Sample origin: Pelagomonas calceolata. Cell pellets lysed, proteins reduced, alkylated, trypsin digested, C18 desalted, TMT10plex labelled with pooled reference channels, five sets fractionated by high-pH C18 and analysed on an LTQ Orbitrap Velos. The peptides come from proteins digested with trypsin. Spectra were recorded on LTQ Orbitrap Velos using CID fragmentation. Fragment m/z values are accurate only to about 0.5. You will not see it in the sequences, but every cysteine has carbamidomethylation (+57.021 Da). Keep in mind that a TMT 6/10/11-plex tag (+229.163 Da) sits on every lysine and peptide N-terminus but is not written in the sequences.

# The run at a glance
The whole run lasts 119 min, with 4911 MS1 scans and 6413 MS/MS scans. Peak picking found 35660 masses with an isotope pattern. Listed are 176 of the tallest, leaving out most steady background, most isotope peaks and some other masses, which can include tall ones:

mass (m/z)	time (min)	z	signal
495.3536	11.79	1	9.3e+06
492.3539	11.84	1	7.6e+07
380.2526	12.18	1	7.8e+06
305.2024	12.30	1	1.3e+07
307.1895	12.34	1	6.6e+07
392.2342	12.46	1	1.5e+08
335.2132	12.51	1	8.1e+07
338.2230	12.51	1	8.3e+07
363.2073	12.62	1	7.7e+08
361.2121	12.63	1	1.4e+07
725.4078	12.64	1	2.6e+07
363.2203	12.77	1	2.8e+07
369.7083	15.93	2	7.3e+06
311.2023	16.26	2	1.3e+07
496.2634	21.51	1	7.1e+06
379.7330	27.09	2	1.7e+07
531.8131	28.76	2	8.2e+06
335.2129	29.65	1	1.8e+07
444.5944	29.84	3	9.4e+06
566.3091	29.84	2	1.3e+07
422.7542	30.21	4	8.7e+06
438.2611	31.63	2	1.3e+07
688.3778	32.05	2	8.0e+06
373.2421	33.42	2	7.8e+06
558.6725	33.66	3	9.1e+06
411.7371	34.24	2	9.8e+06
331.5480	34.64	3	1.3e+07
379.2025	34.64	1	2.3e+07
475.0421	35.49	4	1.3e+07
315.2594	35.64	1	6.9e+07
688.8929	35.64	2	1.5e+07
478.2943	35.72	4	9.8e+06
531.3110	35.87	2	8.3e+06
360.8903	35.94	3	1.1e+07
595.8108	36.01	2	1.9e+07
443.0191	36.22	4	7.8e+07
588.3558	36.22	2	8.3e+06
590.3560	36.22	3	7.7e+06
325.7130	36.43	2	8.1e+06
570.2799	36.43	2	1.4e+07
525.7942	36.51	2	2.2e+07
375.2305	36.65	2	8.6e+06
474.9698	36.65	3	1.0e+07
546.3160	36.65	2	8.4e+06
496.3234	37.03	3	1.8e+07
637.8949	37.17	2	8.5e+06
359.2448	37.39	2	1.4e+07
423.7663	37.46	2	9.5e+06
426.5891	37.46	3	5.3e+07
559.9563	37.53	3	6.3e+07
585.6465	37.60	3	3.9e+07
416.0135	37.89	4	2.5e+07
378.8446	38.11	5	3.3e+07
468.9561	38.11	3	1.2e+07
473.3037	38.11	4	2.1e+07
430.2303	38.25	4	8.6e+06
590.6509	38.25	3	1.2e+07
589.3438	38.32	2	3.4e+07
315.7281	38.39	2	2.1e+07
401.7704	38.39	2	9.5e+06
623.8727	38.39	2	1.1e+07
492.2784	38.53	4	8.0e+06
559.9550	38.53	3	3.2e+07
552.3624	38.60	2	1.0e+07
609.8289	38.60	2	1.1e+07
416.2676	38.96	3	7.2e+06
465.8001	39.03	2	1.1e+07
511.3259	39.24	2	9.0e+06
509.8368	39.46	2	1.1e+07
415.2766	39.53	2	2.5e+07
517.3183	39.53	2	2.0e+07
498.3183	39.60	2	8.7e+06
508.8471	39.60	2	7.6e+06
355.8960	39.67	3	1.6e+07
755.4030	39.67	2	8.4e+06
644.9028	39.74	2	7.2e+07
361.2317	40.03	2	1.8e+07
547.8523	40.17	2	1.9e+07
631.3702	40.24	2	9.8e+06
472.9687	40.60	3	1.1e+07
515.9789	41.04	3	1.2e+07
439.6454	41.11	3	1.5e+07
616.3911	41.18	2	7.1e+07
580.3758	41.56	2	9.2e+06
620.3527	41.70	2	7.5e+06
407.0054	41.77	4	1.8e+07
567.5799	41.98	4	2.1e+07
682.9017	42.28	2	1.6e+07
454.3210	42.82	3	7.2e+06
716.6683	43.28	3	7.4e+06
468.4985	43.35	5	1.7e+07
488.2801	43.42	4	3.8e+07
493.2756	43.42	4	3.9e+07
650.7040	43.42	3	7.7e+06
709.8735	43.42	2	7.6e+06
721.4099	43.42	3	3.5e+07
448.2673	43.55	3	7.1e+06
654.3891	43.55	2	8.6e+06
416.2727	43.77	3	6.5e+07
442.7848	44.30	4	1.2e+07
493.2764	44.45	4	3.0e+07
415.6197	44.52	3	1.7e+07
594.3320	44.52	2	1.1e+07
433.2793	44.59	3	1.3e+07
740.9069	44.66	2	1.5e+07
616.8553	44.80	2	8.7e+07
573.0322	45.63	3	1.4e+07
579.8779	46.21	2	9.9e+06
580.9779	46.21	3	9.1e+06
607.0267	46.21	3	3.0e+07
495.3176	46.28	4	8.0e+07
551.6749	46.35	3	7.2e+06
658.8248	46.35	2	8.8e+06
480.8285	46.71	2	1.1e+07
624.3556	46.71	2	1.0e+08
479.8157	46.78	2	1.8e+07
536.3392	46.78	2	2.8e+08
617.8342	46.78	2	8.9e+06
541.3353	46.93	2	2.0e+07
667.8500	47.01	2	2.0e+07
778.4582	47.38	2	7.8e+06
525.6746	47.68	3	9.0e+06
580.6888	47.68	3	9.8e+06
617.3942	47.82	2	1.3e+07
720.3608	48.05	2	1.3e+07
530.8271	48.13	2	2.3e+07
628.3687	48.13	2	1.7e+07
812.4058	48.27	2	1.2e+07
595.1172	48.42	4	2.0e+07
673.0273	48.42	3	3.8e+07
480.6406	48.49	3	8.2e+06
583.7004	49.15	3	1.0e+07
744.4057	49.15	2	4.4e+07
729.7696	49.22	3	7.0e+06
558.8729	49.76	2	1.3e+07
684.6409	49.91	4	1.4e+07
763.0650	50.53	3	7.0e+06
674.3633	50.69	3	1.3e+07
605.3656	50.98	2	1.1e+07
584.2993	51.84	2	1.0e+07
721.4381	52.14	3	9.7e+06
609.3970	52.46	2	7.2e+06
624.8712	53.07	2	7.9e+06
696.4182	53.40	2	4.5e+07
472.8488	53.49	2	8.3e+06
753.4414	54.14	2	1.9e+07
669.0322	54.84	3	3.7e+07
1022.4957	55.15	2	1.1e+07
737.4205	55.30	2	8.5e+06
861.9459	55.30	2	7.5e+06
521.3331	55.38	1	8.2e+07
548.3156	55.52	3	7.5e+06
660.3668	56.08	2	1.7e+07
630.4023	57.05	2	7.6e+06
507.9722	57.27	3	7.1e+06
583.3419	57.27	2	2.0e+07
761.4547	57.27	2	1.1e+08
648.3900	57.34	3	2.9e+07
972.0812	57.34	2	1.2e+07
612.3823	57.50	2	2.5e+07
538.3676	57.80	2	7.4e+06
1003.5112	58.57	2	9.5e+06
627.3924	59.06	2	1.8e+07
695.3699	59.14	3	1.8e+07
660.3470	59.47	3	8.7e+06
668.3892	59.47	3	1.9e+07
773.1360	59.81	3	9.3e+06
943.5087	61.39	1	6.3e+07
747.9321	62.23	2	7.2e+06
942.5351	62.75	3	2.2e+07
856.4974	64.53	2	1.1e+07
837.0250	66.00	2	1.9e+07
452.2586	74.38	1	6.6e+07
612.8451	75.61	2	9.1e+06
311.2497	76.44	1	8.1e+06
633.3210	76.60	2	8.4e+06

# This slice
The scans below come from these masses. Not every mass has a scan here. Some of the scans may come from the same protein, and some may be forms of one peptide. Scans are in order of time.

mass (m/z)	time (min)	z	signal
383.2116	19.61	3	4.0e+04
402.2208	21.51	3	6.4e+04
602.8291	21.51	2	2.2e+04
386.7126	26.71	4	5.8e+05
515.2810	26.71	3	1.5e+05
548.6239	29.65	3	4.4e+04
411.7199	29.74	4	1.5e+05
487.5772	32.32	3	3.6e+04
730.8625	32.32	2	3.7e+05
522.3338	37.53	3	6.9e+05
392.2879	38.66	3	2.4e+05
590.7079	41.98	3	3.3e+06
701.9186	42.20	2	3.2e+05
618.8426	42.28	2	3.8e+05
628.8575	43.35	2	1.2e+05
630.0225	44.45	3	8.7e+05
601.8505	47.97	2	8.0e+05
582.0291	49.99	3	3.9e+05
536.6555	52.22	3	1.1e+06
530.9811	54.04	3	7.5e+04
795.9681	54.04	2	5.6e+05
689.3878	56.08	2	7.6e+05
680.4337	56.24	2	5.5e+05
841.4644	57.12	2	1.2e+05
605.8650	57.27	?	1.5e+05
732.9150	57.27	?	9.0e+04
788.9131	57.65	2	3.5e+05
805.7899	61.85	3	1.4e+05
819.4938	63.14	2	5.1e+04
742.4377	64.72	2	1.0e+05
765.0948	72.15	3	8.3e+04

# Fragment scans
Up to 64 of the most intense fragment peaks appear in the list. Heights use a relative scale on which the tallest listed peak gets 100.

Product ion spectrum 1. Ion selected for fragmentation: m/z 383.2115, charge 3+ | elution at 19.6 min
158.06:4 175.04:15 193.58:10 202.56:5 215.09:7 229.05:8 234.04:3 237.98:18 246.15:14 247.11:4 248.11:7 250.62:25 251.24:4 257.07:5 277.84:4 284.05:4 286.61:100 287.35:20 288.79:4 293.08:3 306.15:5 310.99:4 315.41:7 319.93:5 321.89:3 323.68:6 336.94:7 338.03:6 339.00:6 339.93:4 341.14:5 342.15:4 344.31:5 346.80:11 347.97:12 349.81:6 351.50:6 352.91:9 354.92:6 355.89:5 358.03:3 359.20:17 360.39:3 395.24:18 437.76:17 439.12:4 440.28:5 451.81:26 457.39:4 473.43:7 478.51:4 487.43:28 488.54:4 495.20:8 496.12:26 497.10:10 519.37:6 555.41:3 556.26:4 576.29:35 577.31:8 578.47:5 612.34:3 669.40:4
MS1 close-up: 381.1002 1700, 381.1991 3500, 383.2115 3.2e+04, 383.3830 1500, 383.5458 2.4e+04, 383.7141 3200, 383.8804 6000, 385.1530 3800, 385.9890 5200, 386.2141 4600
Likeliest peptide: RADGCLAR (99%)
Fragment matches: y1 (175.04), b1^2+ (193.58), y2 (246.15), b3^2+ (286.61), y3 (359.20), y3 isotope (360.39), b5^2+ (395.24), b6^2+ (451.81), b2 (457.39), b7^2+ (487.43), y4 (519.37), y5 (576.29), y5 isotope (577.31)

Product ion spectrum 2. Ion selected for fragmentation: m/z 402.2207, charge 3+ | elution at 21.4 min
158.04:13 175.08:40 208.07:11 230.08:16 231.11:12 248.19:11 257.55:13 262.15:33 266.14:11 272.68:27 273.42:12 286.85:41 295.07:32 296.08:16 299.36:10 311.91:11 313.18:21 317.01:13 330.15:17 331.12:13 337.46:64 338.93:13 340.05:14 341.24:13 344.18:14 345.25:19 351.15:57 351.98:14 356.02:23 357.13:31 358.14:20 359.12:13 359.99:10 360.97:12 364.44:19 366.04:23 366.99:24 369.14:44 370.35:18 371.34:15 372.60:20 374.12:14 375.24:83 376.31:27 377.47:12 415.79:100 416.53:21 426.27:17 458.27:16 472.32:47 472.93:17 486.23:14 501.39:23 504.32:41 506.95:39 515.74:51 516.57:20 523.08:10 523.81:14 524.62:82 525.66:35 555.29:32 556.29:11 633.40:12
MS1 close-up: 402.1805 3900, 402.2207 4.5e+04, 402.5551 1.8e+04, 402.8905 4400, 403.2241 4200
Likeliest peptide: RGEEELSR (99%)
Fragment matches: y1 (175.08), y2 (262.15), b3^2+ (286.85), b4^2+ (351.15), y3 (375.24), y3 isotope (376.31), b5^2+ (415.79), b6^2+ (472.32), y4 (504.32), b7^2+ (515.74), y5 (633.40)

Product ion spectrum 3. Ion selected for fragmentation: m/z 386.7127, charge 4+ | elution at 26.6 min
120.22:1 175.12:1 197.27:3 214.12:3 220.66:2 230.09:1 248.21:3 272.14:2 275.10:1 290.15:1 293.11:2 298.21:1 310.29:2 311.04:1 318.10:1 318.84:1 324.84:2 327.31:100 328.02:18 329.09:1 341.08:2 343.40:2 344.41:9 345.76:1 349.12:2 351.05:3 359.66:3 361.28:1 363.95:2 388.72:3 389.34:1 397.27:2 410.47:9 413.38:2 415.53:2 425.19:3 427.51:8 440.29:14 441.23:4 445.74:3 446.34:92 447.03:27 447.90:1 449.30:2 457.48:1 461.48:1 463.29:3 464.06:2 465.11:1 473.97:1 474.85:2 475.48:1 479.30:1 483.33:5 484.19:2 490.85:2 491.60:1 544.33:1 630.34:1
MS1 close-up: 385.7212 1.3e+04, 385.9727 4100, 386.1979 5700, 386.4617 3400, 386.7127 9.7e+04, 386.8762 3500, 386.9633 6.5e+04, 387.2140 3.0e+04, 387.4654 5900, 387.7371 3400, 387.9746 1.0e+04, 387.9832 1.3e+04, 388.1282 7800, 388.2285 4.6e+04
Likeliest peptide: RGGFEDGRPAPR (99%)
Fragment matches: y2 (272.14), y6^2+ (327.31), b5^2+ (388.72), y4 (440.29), y4 isotope (441.23), b6^2+ (446.34), b7^2+ (474.85), b3-NH3 (483.33), b3-NH3 isotope (484.19)

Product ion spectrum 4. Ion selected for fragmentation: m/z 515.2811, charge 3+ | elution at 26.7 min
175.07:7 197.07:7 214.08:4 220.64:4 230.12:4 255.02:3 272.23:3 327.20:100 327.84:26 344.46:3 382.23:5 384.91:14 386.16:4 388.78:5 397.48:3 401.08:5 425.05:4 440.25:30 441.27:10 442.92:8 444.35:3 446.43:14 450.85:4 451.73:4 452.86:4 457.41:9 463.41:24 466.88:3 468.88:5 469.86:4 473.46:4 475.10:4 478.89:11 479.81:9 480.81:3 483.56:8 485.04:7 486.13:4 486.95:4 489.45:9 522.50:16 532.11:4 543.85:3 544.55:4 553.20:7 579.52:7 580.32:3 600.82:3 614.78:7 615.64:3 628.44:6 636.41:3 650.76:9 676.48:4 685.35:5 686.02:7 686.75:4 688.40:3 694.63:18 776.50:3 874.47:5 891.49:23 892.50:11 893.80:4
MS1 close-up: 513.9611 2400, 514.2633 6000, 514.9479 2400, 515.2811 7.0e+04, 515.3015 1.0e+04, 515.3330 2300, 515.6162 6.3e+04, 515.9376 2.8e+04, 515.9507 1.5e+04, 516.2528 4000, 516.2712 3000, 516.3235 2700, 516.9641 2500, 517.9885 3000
The same neutral mass as scan 3, in a different charge state and at about the same time. Shared peaks include that scan's b6^2+, y2, y4 and y6^2+.
Likeliest peptide: RGGFEDGRPAPR (99%)
Fragment matches: y1 (175.07), y2 (272.23), y6^2+ (327.20), y7^2+ (384.91), y4 (440.25), y4 isotope (441.27), b6^2+ (446.43), b11^3+ (457.41), y9^2+ (522.50), b11^2+ (685.35), b5 (776.50), b6 (891.49), b6 isotope (892.50)

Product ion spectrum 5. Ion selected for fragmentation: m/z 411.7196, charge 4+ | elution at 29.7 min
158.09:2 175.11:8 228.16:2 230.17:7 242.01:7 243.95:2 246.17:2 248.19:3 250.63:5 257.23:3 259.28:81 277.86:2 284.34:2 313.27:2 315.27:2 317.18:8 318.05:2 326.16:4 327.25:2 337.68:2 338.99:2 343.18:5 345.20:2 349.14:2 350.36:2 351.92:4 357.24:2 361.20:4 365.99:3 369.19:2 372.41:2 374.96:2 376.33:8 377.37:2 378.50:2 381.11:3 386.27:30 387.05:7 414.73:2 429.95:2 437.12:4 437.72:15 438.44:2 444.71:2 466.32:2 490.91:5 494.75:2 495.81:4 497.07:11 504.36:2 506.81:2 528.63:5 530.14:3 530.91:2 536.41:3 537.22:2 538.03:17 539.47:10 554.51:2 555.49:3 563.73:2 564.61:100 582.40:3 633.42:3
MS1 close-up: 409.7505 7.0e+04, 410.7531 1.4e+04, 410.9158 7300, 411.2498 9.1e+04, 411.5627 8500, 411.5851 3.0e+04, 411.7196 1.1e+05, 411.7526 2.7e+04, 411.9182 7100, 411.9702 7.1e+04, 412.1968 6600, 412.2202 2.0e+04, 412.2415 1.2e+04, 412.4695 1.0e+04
Likeliest peptide: RQAADGPSDWRR (90%)
Fragment matches: y1 (175.11), y3^2+ (259.28), b1 (386.27), y8^2+ (494.75), b9^2+ (564.61)

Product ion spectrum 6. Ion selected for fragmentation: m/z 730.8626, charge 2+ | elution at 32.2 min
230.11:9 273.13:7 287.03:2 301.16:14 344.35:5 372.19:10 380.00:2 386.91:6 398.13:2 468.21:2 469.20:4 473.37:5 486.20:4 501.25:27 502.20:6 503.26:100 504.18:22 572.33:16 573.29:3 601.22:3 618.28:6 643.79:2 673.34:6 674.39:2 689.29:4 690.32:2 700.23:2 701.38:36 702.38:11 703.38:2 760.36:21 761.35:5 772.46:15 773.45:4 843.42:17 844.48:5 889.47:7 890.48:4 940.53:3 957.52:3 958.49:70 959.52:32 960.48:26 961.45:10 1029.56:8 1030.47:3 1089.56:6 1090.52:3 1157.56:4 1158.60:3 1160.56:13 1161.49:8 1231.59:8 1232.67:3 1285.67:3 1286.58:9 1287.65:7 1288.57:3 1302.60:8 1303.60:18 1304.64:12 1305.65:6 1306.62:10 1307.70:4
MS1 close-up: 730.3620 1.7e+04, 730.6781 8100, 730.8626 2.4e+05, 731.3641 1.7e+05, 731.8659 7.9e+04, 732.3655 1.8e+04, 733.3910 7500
Likeliest peptide: AAEAEAADAQER (99%)
Fragment matches: a1 (273.13), b1 (301.16), a2 (344.35), b2 (372.19), a3 (473.37), y4-NH3 (486.20), b3 (501.25), b3 isotope (502.20), y4 (503.26), y4 isotope (504.18), b4 (572.33), b4 isotope (573.29), y5-NH3 (601.22), y5 (618.28), a5 (673.34), y6 (689.29), y6 isotope (690.32), b5 (701.38), b5 isotope (702.38), y7 (760.36), y7 isotope (761.35), b6 (772.46), b6 isotope (773.45), b7 (843.42), b7 isotope (844.48), y8 (889.47), y8 isotope (890.48), b8-H2O (940.53), b8 (958.49), b8 isotope (959.52), y9 (960.48), y9 isotope (961.45), b9 (1029.56), b9 isotope (1030.47), y10 (1089.56), y10 isotope (1090.52), b10 (1157.56), b10 isotope (1158.60), y11 (1160.56), y11 isotope (1161.49), b11 (1286.58), b11 isotope (1287.65)

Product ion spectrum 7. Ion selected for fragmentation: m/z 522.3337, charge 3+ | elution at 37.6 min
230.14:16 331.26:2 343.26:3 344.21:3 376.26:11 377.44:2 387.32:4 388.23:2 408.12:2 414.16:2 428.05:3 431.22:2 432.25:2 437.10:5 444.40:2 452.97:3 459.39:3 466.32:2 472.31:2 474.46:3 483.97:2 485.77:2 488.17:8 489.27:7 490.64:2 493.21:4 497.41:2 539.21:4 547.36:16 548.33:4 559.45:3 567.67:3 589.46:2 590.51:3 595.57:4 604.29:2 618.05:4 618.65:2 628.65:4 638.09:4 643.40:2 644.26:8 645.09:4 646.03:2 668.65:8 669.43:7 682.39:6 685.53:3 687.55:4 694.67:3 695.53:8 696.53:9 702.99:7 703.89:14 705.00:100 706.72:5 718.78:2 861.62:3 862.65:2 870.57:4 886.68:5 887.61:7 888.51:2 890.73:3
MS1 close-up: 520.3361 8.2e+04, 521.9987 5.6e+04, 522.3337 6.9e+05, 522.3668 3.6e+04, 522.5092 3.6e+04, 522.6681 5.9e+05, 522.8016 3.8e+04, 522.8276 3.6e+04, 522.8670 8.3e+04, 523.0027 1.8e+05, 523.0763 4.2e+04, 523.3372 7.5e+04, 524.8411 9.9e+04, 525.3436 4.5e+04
Likeliest peptide: TTDKATLK (99%)
Fragment matches: y1 (376.26), y1 isotope (377.44), b3 (547.36), b3 isotope (548.33), y3 (590.51)

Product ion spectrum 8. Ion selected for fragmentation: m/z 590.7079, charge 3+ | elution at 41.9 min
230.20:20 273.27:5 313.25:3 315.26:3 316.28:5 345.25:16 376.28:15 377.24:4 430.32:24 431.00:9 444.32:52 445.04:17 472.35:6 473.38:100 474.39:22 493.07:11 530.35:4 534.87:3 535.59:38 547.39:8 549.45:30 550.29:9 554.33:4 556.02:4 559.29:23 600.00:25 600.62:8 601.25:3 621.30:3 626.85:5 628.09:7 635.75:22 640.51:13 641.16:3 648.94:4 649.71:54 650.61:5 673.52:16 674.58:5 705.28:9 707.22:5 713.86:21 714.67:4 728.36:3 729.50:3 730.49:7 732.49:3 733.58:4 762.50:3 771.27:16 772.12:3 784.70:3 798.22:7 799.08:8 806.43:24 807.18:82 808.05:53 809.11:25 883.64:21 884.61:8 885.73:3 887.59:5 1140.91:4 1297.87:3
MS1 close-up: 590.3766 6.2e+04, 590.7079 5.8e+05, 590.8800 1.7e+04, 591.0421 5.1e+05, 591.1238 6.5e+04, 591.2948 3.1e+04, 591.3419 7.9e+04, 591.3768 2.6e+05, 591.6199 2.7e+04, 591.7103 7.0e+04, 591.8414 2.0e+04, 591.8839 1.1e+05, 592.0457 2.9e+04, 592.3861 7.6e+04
Likeliest peptide: DQGKPITVPK (99%)
Fragment matches: b1 (345.25), y1 (376.28), y1 isotope (377.24), b4^2+ (444.32), y2 (473.38), y2 isotope (474.39), b5^2+ (493.07), b3 (530.35), b6^2+ (549.45), b7^2+ (600.00), b8-H2O^2+ or y8-H2O^2+ (640.51), y8^2+ or b8^2+ (649.71), y4 (673.52), y4 isotope (674.58), y9^2+ (713.86), y6 (883.64), y6 isotope (884.61), b4 (887.59)

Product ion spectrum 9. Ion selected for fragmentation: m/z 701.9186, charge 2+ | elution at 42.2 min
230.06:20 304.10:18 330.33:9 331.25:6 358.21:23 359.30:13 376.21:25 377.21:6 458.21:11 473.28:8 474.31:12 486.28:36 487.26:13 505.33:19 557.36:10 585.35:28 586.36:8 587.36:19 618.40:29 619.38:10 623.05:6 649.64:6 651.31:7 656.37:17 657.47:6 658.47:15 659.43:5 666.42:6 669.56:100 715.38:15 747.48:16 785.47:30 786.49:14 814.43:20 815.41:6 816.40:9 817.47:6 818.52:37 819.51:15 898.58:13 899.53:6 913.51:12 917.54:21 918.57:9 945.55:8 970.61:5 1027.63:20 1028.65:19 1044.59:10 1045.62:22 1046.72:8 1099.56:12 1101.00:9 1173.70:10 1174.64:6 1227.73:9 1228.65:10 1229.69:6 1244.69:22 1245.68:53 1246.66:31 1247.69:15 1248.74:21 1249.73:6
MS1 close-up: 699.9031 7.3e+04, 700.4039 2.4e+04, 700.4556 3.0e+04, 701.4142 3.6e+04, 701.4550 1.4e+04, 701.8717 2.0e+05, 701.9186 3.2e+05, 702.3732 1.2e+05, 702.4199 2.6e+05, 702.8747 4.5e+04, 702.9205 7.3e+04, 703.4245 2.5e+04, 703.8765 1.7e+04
Likeliest peptide: QQVAEIEK (99%)
Fragment matches: a1 (330.33), b1 (358.21), y1 (376.21), y1 isotope (377.21), a2 (458.21), b2 (486.28), y2 (505.33), a3 (557.36), b3 (585.35), b3 isotope (586.36), y3 (618.40), y3 isotope (619.38), b4 (656.37), b4 isotope (657.47), y4 (747.48), b5 (785.47), b5 isotope (786.49), y5 (818.52), y5 isotope (819.51), b6 (898.58), y6 (917.54), y6 isotope (918.57), b7 or y7-H2O (1027.63), y7 (1045.62), y7 isotope (1046.72)

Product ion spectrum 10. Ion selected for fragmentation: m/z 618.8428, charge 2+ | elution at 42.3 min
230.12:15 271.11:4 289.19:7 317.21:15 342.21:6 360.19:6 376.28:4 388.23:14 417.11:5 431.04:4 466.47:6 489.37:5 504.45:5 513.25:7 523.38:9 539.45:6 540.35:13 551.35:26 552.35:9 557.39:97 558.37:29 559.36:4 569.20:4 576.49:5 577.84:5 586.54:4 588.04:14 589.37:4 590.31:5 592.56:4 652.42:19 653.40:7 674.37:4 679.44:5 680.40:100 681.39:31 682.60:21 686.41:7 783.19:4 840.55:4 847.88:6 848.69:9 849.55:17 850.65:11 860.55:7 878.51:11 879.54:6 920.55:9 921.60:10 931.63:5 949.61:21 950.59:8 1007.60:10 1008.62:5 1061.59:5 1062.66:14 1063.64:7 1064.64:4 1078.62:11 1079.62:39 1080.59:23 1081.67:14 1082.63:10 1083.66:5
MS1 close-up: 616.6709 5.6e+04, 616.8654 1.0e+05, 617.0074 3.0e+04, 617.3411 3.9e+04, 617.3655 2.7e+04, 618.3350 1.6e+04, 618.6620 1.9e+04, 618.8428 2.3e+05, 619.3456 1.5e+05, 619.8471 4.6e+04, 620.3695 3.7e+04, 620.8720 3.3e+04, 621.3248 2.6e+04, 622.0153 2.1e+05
Likeliest peptide: SAYEPTALR (99%)
Fragment matches: a1 (289.19), b1 (317.21), y3-NH3 (342.21), b2 (388.23), a3 (523.38), y5-H2O (539.45), y5-NH3 (540.35), b3 (551.35), b3 isotope (552.35), y5 (557.39), y5 isotope (558.37), a4 (652.42), b4 (680.40), b4 isotope (681.39), y6 (686.41), y7 (849.55), y7 isotope (850.65), b6-H2O (860.55), b6 (878.51), b6 isotope (879.54), y8 (920.55), b7-H2O (931.63), b7 (949.61), b7 isotope (950.59), b8 (1062.66), b8 isotope (1063.64)

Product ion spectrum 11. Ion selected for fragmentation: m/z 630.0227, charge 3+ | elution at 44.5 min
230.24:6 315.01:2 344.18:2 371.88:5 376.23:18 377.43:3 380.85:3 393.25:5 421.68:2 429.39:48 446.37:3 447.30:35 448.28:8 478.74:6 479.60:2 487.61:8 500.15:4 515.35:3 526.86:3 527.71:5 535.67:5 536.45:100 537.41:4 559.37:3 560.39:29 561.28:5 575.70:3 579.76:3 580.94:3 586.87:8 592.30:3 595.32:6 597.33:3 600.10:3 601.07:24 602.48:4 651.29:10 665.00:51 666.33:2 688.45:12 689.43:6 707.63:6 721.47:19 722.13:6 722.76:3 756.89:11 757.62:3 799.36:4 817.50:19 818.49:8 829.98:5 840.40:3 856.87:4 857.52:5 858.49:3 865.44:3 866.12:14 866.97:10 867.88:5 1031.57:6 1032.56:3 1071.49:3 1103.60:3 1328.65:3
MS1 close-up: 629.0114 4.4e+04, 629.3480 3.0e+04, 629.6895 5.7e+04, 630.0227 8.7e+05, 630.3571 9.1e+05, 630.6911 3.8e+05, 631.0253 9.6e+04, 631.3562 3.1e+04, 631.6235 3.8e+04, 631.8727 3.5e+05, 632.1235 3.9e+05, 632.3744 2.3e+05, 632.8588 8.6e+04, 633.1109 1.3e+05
Likeliest peptide: LRENDVDEGALAK (99%)
Fragment matches: y1 (376.23), y1 isotope (377.43), b5^2+ or y2-H2O (429.39), y2 (447.30), y2 isotope (448.28), b6^2+ (478.74), b7^2+ (536.45), y3 (560.39), y3 isotope (561.28), b8^2+ (601.07), b10^2+ (665.00), y5 (688.45), y5 isotope (689.43), b11^2+ (721.47), b12^2+ (756.89), y6 (817.50), y6 isotope (818.49), b5-NH3 (840.40), b5 (857.52), b5 isotope (858.49), y8 (1031.57), y8 isotope (1032.56), b7 (1071.49), b10 (1328.65)

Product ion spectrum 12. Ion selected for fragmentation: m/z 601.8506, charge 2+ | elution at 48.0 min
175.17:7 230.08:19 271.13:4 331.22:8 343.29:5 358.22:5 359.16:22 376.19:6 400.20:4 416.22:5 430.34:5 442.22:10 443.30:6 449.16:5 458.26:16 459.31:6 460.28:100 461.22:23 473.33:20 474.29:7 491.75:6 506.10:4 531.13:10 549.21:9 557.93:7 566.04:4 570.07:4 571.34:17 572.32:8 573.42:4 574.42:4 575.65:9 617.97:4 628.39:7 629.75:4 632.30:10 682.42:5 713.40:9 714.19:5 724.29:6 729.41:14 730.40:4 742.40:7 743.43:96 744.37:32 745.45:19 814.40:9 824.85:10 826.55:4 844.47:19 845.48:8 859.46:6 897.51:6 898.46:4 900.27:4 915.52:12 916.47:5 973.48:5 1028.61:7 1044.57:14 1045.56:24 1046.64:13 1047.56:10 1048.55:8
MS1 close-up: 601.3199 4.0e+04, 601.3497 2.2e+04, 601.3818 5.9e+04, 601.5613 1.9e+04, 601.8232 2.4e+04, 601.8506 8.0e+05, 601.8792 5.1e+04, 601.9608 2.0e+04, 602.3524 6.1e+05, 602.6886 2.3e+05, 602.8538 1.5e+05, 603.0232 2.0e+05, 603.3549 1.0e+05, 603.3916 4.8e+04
Likeliest peptide: EVLGDATLR (99%)
Fragment matches: y1 (175.17), y2-NH3 (271.13), a1 (331.22), b1 (359.16), a2 (430.34), y4-H2O (442.22), b2 (458.26), b2 isotope (459.31), y4 (460.28), y4 isotope (461.22), b3 (571.34), b3 isotope (572.32), b4 (628.39), y6 (632.30), b5 (743.43), b5 isotope (744.37), y7 (745.45), b6 (814.40), y8-H2O (826.55), y8 (844.47), y8 isotope (845.48), b7-H2O (897.51), b7-H2O isotope (898.46), b7 (915.52), b7 isotope (916.47), b8 (1028.61)

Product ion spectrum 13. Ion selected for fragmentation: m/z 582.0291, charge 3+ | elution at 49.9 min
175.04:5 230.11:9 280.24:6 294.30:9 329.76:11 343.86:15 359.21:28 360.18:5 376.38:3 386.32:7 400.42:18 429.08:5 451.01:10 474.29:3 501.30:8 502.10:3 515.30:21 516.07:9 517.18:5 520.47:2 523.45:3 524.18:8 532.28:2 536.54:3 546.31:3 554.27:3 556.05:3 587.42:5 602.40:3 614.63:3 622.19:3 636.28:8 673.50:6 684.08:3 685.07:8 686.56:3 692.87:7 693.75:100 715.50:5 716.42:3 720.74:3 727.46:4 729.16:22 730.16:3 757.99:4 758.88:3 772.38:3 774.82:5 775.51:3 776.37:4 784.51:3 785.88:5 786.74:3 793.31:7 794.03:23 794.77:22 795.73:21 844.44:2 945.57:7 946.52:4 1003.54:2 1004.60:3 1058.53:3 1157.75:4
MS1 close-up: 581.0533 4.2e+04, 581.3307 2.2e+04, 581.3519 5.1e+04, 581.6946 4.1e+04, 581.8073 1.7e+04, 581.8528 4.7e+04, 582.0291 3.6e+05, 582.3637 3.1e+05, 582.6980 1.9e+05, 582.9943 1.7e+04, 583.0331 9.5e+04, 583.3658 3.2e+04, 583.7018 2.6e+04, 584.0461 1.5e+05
Likeliest peptide: KVITEQIDAIR (99%)
Fragment matches: y1 (175.04), y5^2+ or b1^2+ (294.30), b2^2+ (343.86), y3 (359.21), y3 isotope (360.18), b3^2+ (400.42), b4^2+ (451.01), y4 (474.29), b5^2+ (515.30), b7^2+ (636.28), b2 (686.56), b8^2+ (693.75), y6 (715.50), b9^2+ (729.16), y7 (844.44), y8 (945.57), y8 isotope (946.52), y9 (1058.53)

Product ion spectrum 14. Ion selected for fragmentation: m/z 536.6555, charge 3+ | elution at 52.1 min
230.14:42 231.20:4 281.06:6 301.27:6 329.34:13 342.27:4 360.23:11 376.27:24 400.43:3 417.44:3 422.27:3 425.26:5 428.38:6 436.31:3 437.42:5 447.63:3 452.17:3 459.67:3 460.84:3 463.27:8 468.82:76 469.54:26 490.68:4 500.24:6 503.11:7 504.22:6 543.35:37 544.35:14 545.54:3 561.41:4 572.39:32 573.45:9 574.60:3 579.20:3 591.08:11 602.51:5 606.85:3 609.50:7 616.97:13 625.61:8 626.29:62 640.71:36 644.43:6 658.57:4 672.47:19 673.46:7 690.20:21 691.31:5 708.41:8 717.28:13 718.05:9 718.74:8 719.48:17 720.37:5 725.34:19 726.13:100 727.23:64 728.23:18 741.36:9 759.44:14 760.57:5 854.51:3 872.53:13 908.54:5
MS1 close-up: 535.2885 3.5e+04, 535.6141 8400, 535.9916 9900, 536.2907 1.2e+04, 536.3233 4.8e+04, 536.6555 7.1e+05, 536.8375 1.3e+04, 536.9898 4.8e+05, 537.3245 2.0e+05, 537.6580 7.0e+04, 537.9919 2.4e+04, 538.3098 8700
Likeliest peptide: VVDESLFGRK (99%)
Fragment matches: a1 (301.27), b1 (329.34), y1 (376.27), a2 (400.43), y5^2+ (425.26), b2 (428.38), y6^2+ (468.82), b3 (543.35), b3 isotope (544.35), y3-NH3 (572.39), y3-NH3 isotope (573.45), y8^2+ (591.08), b9^2+ (616.97), y9^2+ (640.71), a4 (644.43), b4 (672.47), b4 isotope (673.46), y4-NH3 (719.48), y4-NH3 isotope (720.37), b5 (759.44), b5 isotope (760.57), b6-H2O (854.51), b6 (872.53)

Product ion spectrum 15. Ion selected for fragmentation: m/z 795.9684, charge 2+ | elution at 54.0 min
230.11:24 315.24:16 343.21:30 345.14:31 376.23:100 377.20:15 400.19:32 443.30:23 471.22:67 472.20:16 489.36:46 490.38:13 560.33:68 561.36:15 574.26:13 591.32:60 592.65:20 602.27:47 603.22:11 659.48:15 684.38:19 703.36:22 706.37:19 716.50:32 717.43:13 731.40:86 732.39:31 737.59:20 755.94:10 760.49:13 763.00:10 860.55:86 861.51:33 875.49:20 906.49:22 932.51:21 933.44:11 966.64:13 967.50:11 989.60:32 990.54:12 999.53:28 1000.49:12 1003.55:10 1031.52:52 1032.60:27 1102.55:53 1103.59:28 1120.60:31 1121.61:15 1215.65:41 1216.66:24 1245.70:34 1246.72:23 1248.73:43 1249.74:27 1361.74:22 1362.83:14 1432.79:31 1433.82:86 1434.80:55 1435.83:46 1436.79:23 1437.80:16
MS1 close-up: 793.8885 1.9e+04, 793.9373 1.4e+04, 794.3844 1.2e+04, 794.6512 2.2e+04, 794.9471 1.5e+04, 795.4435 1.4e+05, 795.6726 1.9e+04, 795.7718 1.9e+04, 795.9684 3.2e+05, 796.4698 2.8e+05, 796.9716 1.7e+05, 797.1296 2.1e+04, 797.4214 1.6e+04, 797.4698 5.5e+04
Likeliest peptide: LGAMEGSGVAIK (99%)
Fragment matches: a1 (315.24), b1 (343.21), y1 (376.23), y1 isotope (377.20), b2 (400.19), a3 (443.30), b3 (471.22), b3 isotope (472.20), y2 (489.36), y2 isotope (490.38), y3 (560.33), y3 isotope (561.36), a4 (574.26), b4 (602.27), b4 isotope (603.22), y4 (659.48), a5 (703.36), y5 (716.50), y5 isotope (717.43), b5 (731.40), b5 isotope (732.39), y7 (860.55), y7 isotope (861.51), b7 (875.49), b8 (932.51), b8 isotope (933.44), y8 (989.60), y8 isotope (990.54), a9 (1003.55), b9 (1031.52), b9 isotope (1032.60), b10 (1102.55), y9 (1120.60), y9 isotope (1121.61), b11 (1215.65), b11 isotope (1216.66), y11 (1248.73), y11 isotope (1249.74)

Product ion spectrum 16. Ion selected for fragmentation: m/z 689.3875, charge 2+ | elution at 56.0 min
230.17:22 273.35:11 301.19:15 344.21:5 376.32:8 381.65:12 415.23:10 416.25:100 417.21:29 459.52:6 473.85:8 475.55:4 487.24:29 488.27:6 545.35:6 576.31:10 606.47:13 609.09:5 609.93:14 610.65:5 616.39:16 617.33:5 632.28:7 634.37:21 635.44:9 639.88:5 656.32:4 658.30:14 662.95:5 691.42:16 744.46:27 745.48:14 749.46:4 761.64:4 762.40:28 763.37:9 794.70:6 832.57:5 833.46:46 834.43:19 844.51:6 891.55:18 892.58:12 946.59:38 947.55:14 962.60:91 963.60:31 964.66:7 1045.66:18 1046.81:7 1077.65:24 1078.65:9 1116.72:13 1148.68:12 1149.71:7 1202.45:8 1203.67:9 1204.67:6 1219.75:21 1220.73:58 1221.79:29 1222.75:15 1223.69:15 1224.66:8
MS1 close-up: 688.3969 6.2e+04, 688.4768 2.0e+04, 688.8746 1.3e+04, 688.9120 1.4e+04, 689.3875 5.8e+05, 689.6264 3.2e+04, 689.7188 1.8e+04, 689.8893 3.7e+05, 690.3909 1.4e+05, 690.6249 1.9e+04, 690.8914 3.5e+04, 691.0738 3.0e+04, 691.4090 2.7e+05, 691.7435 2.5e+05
Likeliest peptide: ADAFGAALVASR (99%)
Fragment matches: a1 (273.35), b1 (301.19), y7^2+ (344.21), y4-NH3 (415.23), b2 (416.25), b2 isotope (417.21), b3 (487.24), b3 isotope (488.27), y5 (545.35), a4 (606.47), y6 or b4-H2O (616.39), b4 (634.37), b4 isotope (635.44), b5 (691.42), y8 (744.46), y8 isotope (745.48), b6 (762.40), b6 isotope (763.37), b7 (833.46), b7 isotope (834.43), y9 (891.55), y9 isotope (892.58), b8 (946.59), b8 isotope (947.55), y10 (962.60), y10 isotope (963.60), b9 (1045.66), b9 isotope (1046.81), y11 (1077.65), y11 isotope (1078.65), b10 (1116.72), b11 (1203.67), b11 isotope (1204.67)

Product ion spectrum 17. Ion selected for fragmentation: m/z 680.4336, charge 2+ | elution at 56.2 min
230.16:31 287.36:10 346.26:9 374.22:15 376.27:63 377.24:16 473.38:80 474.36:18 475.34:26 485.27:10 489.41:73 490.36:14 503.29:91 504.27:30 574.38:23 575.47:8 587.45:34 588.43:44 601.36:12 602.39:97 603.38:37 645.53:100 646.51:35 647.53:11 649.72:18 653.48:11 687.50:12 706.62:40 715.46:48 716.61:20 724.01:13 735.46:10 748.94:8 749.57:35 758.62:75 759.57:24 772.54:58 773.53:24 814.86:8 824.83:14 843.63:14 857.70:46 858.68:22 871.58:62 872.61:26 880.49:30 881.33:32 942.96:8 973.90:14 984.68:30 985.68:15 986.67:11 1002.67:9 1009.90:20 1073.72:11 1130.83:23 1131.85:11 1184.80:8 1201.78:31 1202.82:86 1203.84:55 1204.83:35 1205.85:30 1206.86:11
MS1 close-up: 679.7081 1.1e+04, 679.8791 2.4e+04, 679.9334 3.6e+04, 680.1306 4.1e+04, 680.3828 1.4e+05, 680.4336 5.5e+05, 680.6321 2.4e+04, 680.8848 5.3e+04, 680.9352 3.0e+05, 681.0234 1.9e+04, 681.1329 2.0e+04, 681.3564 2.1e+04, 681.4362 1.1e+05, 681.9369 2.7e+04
Likeliest peptide: GSEVLGVLK (99%)
Fragment matches: b1 (287.36), a2 (346.26), b2 (374.22), y1 (376.27), y1 isotope (377.24), a3 (475.34), b3-H2O (485.27), y2 (489.41), y2 isotope (490.36), b3 (503.29), b3 isotope (504.27), a4 (574.38), y3 (588.43), b4 (602.39), b4 isotope (603.38), y4 (645.53), y4 isotope (646.51), a5 (687.50), b5 (715.46), b5 isotope (716.61), y5 (758.62), y5 isotope (759.57), b6 (772.54), b6 isotope (773.53), y6 (857.70), y6 isotope (858.68), b7 (871.58), b7 isotope (872.61), b8 (984.68), b8 isotope (985.68), y7 (986.67), y8 (1073.72)

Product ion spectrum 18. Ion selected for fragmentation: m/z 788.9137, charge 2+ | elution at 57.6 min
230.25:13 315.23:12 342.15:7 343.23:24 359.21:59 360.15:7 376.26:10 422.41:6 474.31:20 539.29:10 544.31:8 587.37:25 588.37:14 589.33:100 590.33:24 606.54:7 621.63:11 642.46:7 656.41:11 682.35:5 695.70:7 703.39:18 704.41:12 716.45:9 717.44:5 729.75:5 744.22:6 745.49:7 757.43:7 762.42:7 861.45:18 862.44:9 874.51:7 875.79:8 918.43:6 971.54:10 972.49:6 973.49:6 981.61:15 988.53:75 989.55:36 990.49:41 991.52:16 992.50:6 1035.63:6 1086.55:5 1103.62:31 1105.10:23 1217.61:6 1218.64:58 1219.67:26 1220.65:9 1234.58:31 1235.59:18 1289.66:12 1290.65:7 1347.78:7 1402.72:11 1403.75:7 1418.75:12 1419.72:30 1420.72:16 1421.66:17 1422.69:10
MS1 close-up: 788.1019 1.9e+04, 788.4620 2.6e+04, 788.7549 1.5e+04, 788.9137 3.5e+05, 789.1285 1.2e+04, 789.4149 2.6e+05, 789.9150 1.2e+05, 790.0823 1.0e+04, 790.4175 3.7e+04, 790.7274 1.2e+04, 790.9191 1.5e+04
Likeliest peptide: IMDNSAELDALR (99%)
Fragment matches: a1 (315.23), y3-NH3 (342.15), b1 (343.23), y3 (359.21), y3 isotope (360.15), y4 or b2 (474.31), y5 (587.37), b3 (589.33), b3 isotope (590.33), b4 (703.39), y6 (716.45), y6 isotope (717.44), a5 (762.42), b6 (861.45), b6 isotope (862.44), y8 (874.51), y9-NH3 (971.54), y9 (988.53), y9 isotope (989.55), b7 (990.49), b7 isotope (991.52), y10 or b8 (1103.62), y11-NH3 (1217.61), b9 (1218.64), b9 isotope (1219.67), y11 (1234.58), y11 isotope (1235.59), b10 (1289.66), b10 isotope (1290.65), b11 (1402.72), b11 isotope (1403.75)

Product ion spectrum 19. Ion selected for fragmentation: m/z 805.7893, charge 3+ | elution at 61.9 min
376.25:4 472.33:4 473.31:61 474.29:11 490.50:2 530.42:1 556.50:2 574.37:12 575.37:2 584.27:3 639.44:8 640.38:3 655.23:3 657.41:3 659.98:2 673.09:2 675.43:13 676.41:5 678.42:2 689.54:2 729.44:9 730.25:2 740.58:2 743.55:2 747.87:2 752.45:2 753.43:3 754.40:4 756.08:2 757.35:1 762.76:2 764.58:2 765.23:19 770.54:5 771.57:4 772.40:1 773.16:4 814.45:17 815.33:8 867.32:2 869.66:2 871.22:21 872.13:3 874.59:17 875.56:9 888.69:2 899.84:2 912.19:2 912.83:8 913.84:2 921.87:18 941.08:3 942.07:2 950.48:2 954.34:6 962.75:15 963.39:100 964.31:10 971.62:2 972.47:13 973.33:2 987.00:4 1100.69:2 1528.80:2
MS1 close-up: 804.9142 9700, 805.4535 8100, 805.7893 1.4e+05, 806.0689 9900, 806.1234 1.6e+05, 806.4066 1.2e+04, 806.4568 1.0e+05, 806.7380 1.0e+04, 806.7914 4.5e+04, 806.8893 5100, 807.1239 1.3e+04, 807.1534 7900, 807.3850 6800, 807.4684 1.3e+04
Likeliest peptide: LFTSPVPEGEGGGAVLTTPK (99%)
Fragment matches: y1 (376.25), b2-H2O (472.33), y2 (473.31), y2 isotope (474.29), y3 (574.37), y3 isotope (575.37), y4-H2O (657.41), y4 (675.43), y4 isotope (676.41), b4 (678.42), b13^2+ (729.44), b14-H2O^2+ (756.08), b14^2+ (765.23), y5-H2O (770.54), b15^2+ (814.45), b16^2+ (871.22), b6 (874.59), b6 isotope (875.56), b17^2+ (921.87), y18^2+ (963.39), b7 (971.62), b18^2+ (972.47), b14 (1528.80)

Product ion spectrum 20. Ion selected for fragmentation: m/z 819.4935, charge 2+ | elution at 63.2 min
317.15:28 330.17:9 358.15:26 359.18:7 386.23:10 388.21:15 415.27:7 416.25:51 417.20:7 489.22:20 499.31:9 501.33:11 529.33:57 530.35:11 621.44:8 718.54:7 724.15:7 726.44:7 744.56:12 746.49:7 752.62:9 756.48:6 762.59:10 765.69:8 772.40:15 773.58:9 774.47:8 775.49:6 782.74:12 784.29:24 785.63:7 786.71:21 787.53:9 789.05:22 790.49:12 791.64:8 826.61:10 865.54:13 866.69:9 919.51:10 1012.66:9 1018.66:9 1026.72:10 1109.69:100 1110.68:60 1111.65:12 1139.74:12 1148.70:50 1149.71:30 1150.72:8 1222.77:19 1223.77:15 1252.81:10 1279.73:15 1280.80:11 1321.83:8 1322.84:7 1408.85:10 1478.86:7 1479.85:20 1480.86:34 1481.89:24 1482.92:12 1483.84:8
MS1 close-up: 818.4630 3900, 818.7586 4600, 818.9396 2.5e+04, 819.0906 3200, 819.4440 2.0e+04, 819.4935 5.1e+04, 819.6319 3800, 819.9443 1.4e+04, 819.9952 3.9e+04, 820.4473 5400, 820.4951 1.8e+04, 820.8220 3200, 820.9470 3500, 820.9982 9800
Likeliest peptide: SVLPGETLILGPGR (99%)
Fragment matches: b1 (317.15), y4 (386.23), a2 (388.21), b2 (416.25), b2 isotope (417.20), y5 (499.31), a3 (501.33), b3 (529.33), b3 isotope (530.35), y8 (826.61), y10 (1012.66), b8 (1026.72), y11 (1109.69), y11 isotope (1110.68), b9 (1139.74), y12 (1222.77), y12 isotope (1223.77), b10 (1252.81), y13 (1321.83), y13 isotope (1322.84)

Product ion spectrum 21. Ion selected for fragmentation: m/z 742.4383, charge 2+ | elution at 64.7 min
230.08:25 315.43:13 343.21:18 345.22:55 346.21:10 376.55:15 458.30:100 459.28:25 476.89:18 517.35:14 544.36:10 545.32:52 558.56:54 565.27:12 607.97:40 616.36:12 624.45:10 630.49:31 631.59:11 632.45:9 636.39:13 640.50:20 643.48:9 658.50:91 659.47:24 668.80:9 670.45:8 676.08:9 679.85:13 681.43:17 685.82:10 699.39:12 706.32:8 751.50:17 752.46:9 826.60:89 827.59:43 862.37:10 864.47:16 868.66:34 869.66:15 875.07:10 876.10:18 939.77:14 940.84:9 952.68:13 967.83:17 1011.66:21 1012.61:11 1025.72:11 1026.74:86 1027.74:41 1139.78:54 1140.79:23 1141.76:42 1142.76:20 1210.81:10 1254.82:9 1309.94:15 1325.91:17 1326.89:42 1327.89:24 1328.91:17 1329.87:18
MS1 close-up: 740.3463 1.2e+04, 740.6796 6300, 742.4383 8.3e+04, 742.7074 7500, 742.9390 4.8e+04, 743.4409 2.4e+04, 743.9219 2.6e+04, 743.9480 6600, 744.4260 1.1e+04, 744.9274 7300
Likeliest peptide: LDSLPIVGDAVR (99%)
Fragment matches: a1 (315.43), b1 (343.21), y3 (345.22), b2 (458.30), b2 isotope (459.28), y5 (517.35), b3 (545.32), y6 (616.36), a4 (630.49), b4-H2O (640.50), b4 (658.50), b4 isotope (659.47), y8 (826.60), y8 isotope (827.59), b6 (868.66), b6 isotope (869.66), b7 (967.83), y10 (1026.74), y10 isotope (1027.74), b9 (1139.78), b9 isotope (1140.79), y11 (1141.76), y11 isotope (1142.76), b10 (1210.81), b11 (1309.94)

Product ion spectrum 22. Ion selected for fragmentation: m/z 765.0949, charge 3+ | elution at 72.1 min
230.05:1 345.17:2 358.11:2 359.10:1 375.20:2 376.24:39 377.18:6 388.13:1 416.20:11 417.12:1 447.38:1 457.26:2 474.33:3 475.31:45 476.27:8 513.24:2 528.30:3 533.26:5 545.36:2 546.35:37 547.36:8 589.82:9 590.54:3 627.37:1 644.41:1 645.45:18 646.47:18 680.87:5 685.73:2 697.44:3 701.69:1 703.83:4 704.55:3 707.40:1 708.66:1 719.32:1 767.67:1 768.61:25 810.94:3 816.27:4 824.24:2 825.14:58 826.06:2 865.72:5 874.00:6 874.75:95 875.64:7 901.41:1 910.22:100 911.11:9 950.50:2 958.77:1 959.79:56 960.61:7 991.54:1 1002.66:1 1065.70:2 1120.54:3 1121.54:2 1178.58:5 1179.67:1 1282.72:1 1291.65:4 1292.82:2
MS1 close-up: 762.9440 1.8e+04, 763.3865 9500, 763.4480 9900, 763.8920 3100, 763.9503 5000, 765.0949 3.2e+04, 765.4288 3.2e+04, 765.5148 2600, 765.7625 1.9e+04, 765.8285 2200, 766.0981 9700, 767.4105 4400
Likeliest peptide: DAPPPDQDLLDELVAVK (99%)
Fragment matches: b1 (345.17), y1 (376.24), y1 isotope (377.18), b2 (416.20), b2 isotope (417.12), y2-H2O (457.26), y2 (475.31), y2 isotope (476.27), b3 (513.24), y3-H2O (528.30), b8^2+ (533.26), y3 (546.35), y3 isotope (547.36), b9^2+ (589.82), y4 (645.45), b11^2+ (703.83), b5 (707.40), b12^2+ (768.61), b13^2+ (825.14), b14^2+ (874.75), b15^2+ (910.22), b7 (950.50), b16^2+ (959.79), b9 (1178.58), b9 isotope (1179.67), b10 (1291.65), b10 isotope (1292.82)

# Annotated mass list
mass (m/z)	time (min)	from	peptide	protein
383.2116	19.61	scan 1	RADGCLAR	E3 ubiquitin protein ligase (A0A7S4A6B2)
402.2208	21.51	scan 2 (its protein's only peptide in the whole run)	RGEEELSR	DUF4200 domain-containing protein (A0A8J2SHI7) (rests on one peptide)
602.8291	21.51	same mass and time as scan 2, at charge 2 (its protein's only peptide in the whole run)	RGEEELSR	DUF4200 domain-containing protein (A0A8J2SHI7) (rests on one peptide)
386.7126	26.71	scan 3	RGGFEDGRPAPR	Eukaryotic translation initiation factor 3 subunit A (A0A7S3ZQV0)
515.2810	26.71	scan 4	RGGFEDGRPAPR	Eukaryotic translation initiation factor 3 subunit A (A0A7S3ZQV0)
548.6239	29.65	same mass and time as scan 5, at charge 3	RQAADGPSDWRR	Eukaryotic translation initiation factor 3 subunit A (A0A7S3ZQV0)
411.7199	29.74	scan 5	RQAADGPSDWRR	Eukaryotic translation initiation factor 3 subunit A (A0A7S3ZQV0)
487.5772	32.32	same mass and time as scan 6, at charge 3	AAEAEAADAQER	Eukaryotic translation initiation factor 3 subunit A (A0A7S3ZQV0)
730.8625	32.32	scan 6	AAEAEAADAQER	Eukaryotic translation initiation factor 3 subunit A (A0A7S3ZQV0)
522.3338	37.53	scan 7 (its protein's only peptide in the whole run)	TTDKATLK	Glucosidase II subunit alpha (A0A8J2SDJ4) (rests on one peptide)
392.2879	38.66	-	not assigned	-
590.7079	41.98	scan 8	DQGKPITVPK	AMP-dependent synthetase/ligase domain-containing protein (A0A7S3ZLE2)
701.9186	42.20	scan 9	QQVAEIEK	MPN domain-containing protein (A0A7S3ZNT2)
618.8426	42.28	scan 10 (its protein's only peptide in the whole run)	SAYEPTALR	glutamate--tRNA ligase (A0A8J2SQK3) (rests on one peptide)
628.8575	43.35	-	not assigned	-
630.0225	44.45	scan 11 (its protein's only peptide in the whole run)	LRENDVDEGALAK	Uncharacterized protein (A0A8J2SV74) (rests on one peptide)
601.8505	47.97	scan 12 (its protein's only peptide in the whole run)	EVLGDATLR	Aspartate aminotransferase (A0A8J2WT57) (rests on one peptide)
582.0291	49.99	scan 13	KVITEQIDAIR	Cilia- and flagella-associated protein 45 (A0A8J2SPE8)
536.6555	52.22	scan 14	VVDESLFGRK	Cilia- and flagella-associated protein 45 (A0A8J2SPE8)
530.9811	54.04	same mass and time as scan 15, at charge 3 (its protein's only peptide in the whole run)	LGAMEGSGVAIK	Enhancer of mRNA-decapping protein 4 C-terminal domain-containing protein (A0A8J2SZC1) (rests on one peptide)
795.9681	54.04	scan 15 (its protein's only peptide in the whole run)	LGAMEGSGVAIK	Enhancer of mRNA-decapping protein 4 C-terminal domain-containing protein (A0A8J2SZC1) (rests on one peptide)
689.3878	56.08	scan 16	ADAFGAALVASR	AMP-dependent synthetase/ligase domain-containing protein (A0A7S3ZLE2)
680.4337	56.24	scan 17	GSEVLGVLK	histidine kinase (A0A7S4E2D3)
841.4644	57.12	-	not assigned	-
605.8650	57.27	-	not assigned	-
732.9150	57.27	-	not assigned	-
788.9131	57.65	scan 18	IMDNSAELDALR	Cilia- and flagella-associated protein 45 (A0A8J2SPE8)
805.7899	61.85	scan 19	LFTSPVPEGEGGGAVLTTPK	AMP-dependent synthetase/ligase domain-containing protein (A0A7S3ZLE2)
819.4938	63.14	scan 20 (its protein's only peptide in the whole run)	SVLPGETLILGPGR	Uncharacterized protein (A0A8J2WS36) (rests on one peptide)
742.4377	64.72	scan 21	LDSLPIVGDAVR	histidine kinase (A0A7S4E2D3)
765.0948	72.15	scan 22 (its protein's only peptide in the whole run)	DAPPPDQDLLDELVAVK	Uncharacterized protein (A0A8J2T168) (rests on one peptide)

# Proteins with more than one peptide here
- Scans 3, 4, 5 and 6: 3 peptides of Eukaryotic translation initiation factor 3 subunit A (PCAL00307_LOCUS6359, A0A7S3ZQV0). These scans cover residues 880-891, 894-905 and 1032-1043 of its 1103 residues.
- Scans 8, 16 and 19: 3 peptides of AMP-dependent synthetase/ligase domain-containing protein (PCAL00307_LOCUS2337, A0A7S3ZLE2). These scans cover residues 70-89, 140-151 and 258-267 of its 811 residues.
- Scans 13, 14 and 18: 3 peptides of Cilia- and flagella-associated protein 45 (PECAL_5P09020, A0A8J2SPE8). These scans cover residues 2-11, 183-193 and 303-314 of its 473 residues.
- Scans 17 and 21: 2 peptides of histidine kinase (PCAL00307_LOCUS1570, A0A7S4E2D3). These scans cover residues 448-459 and 697-705 of its 797 residues.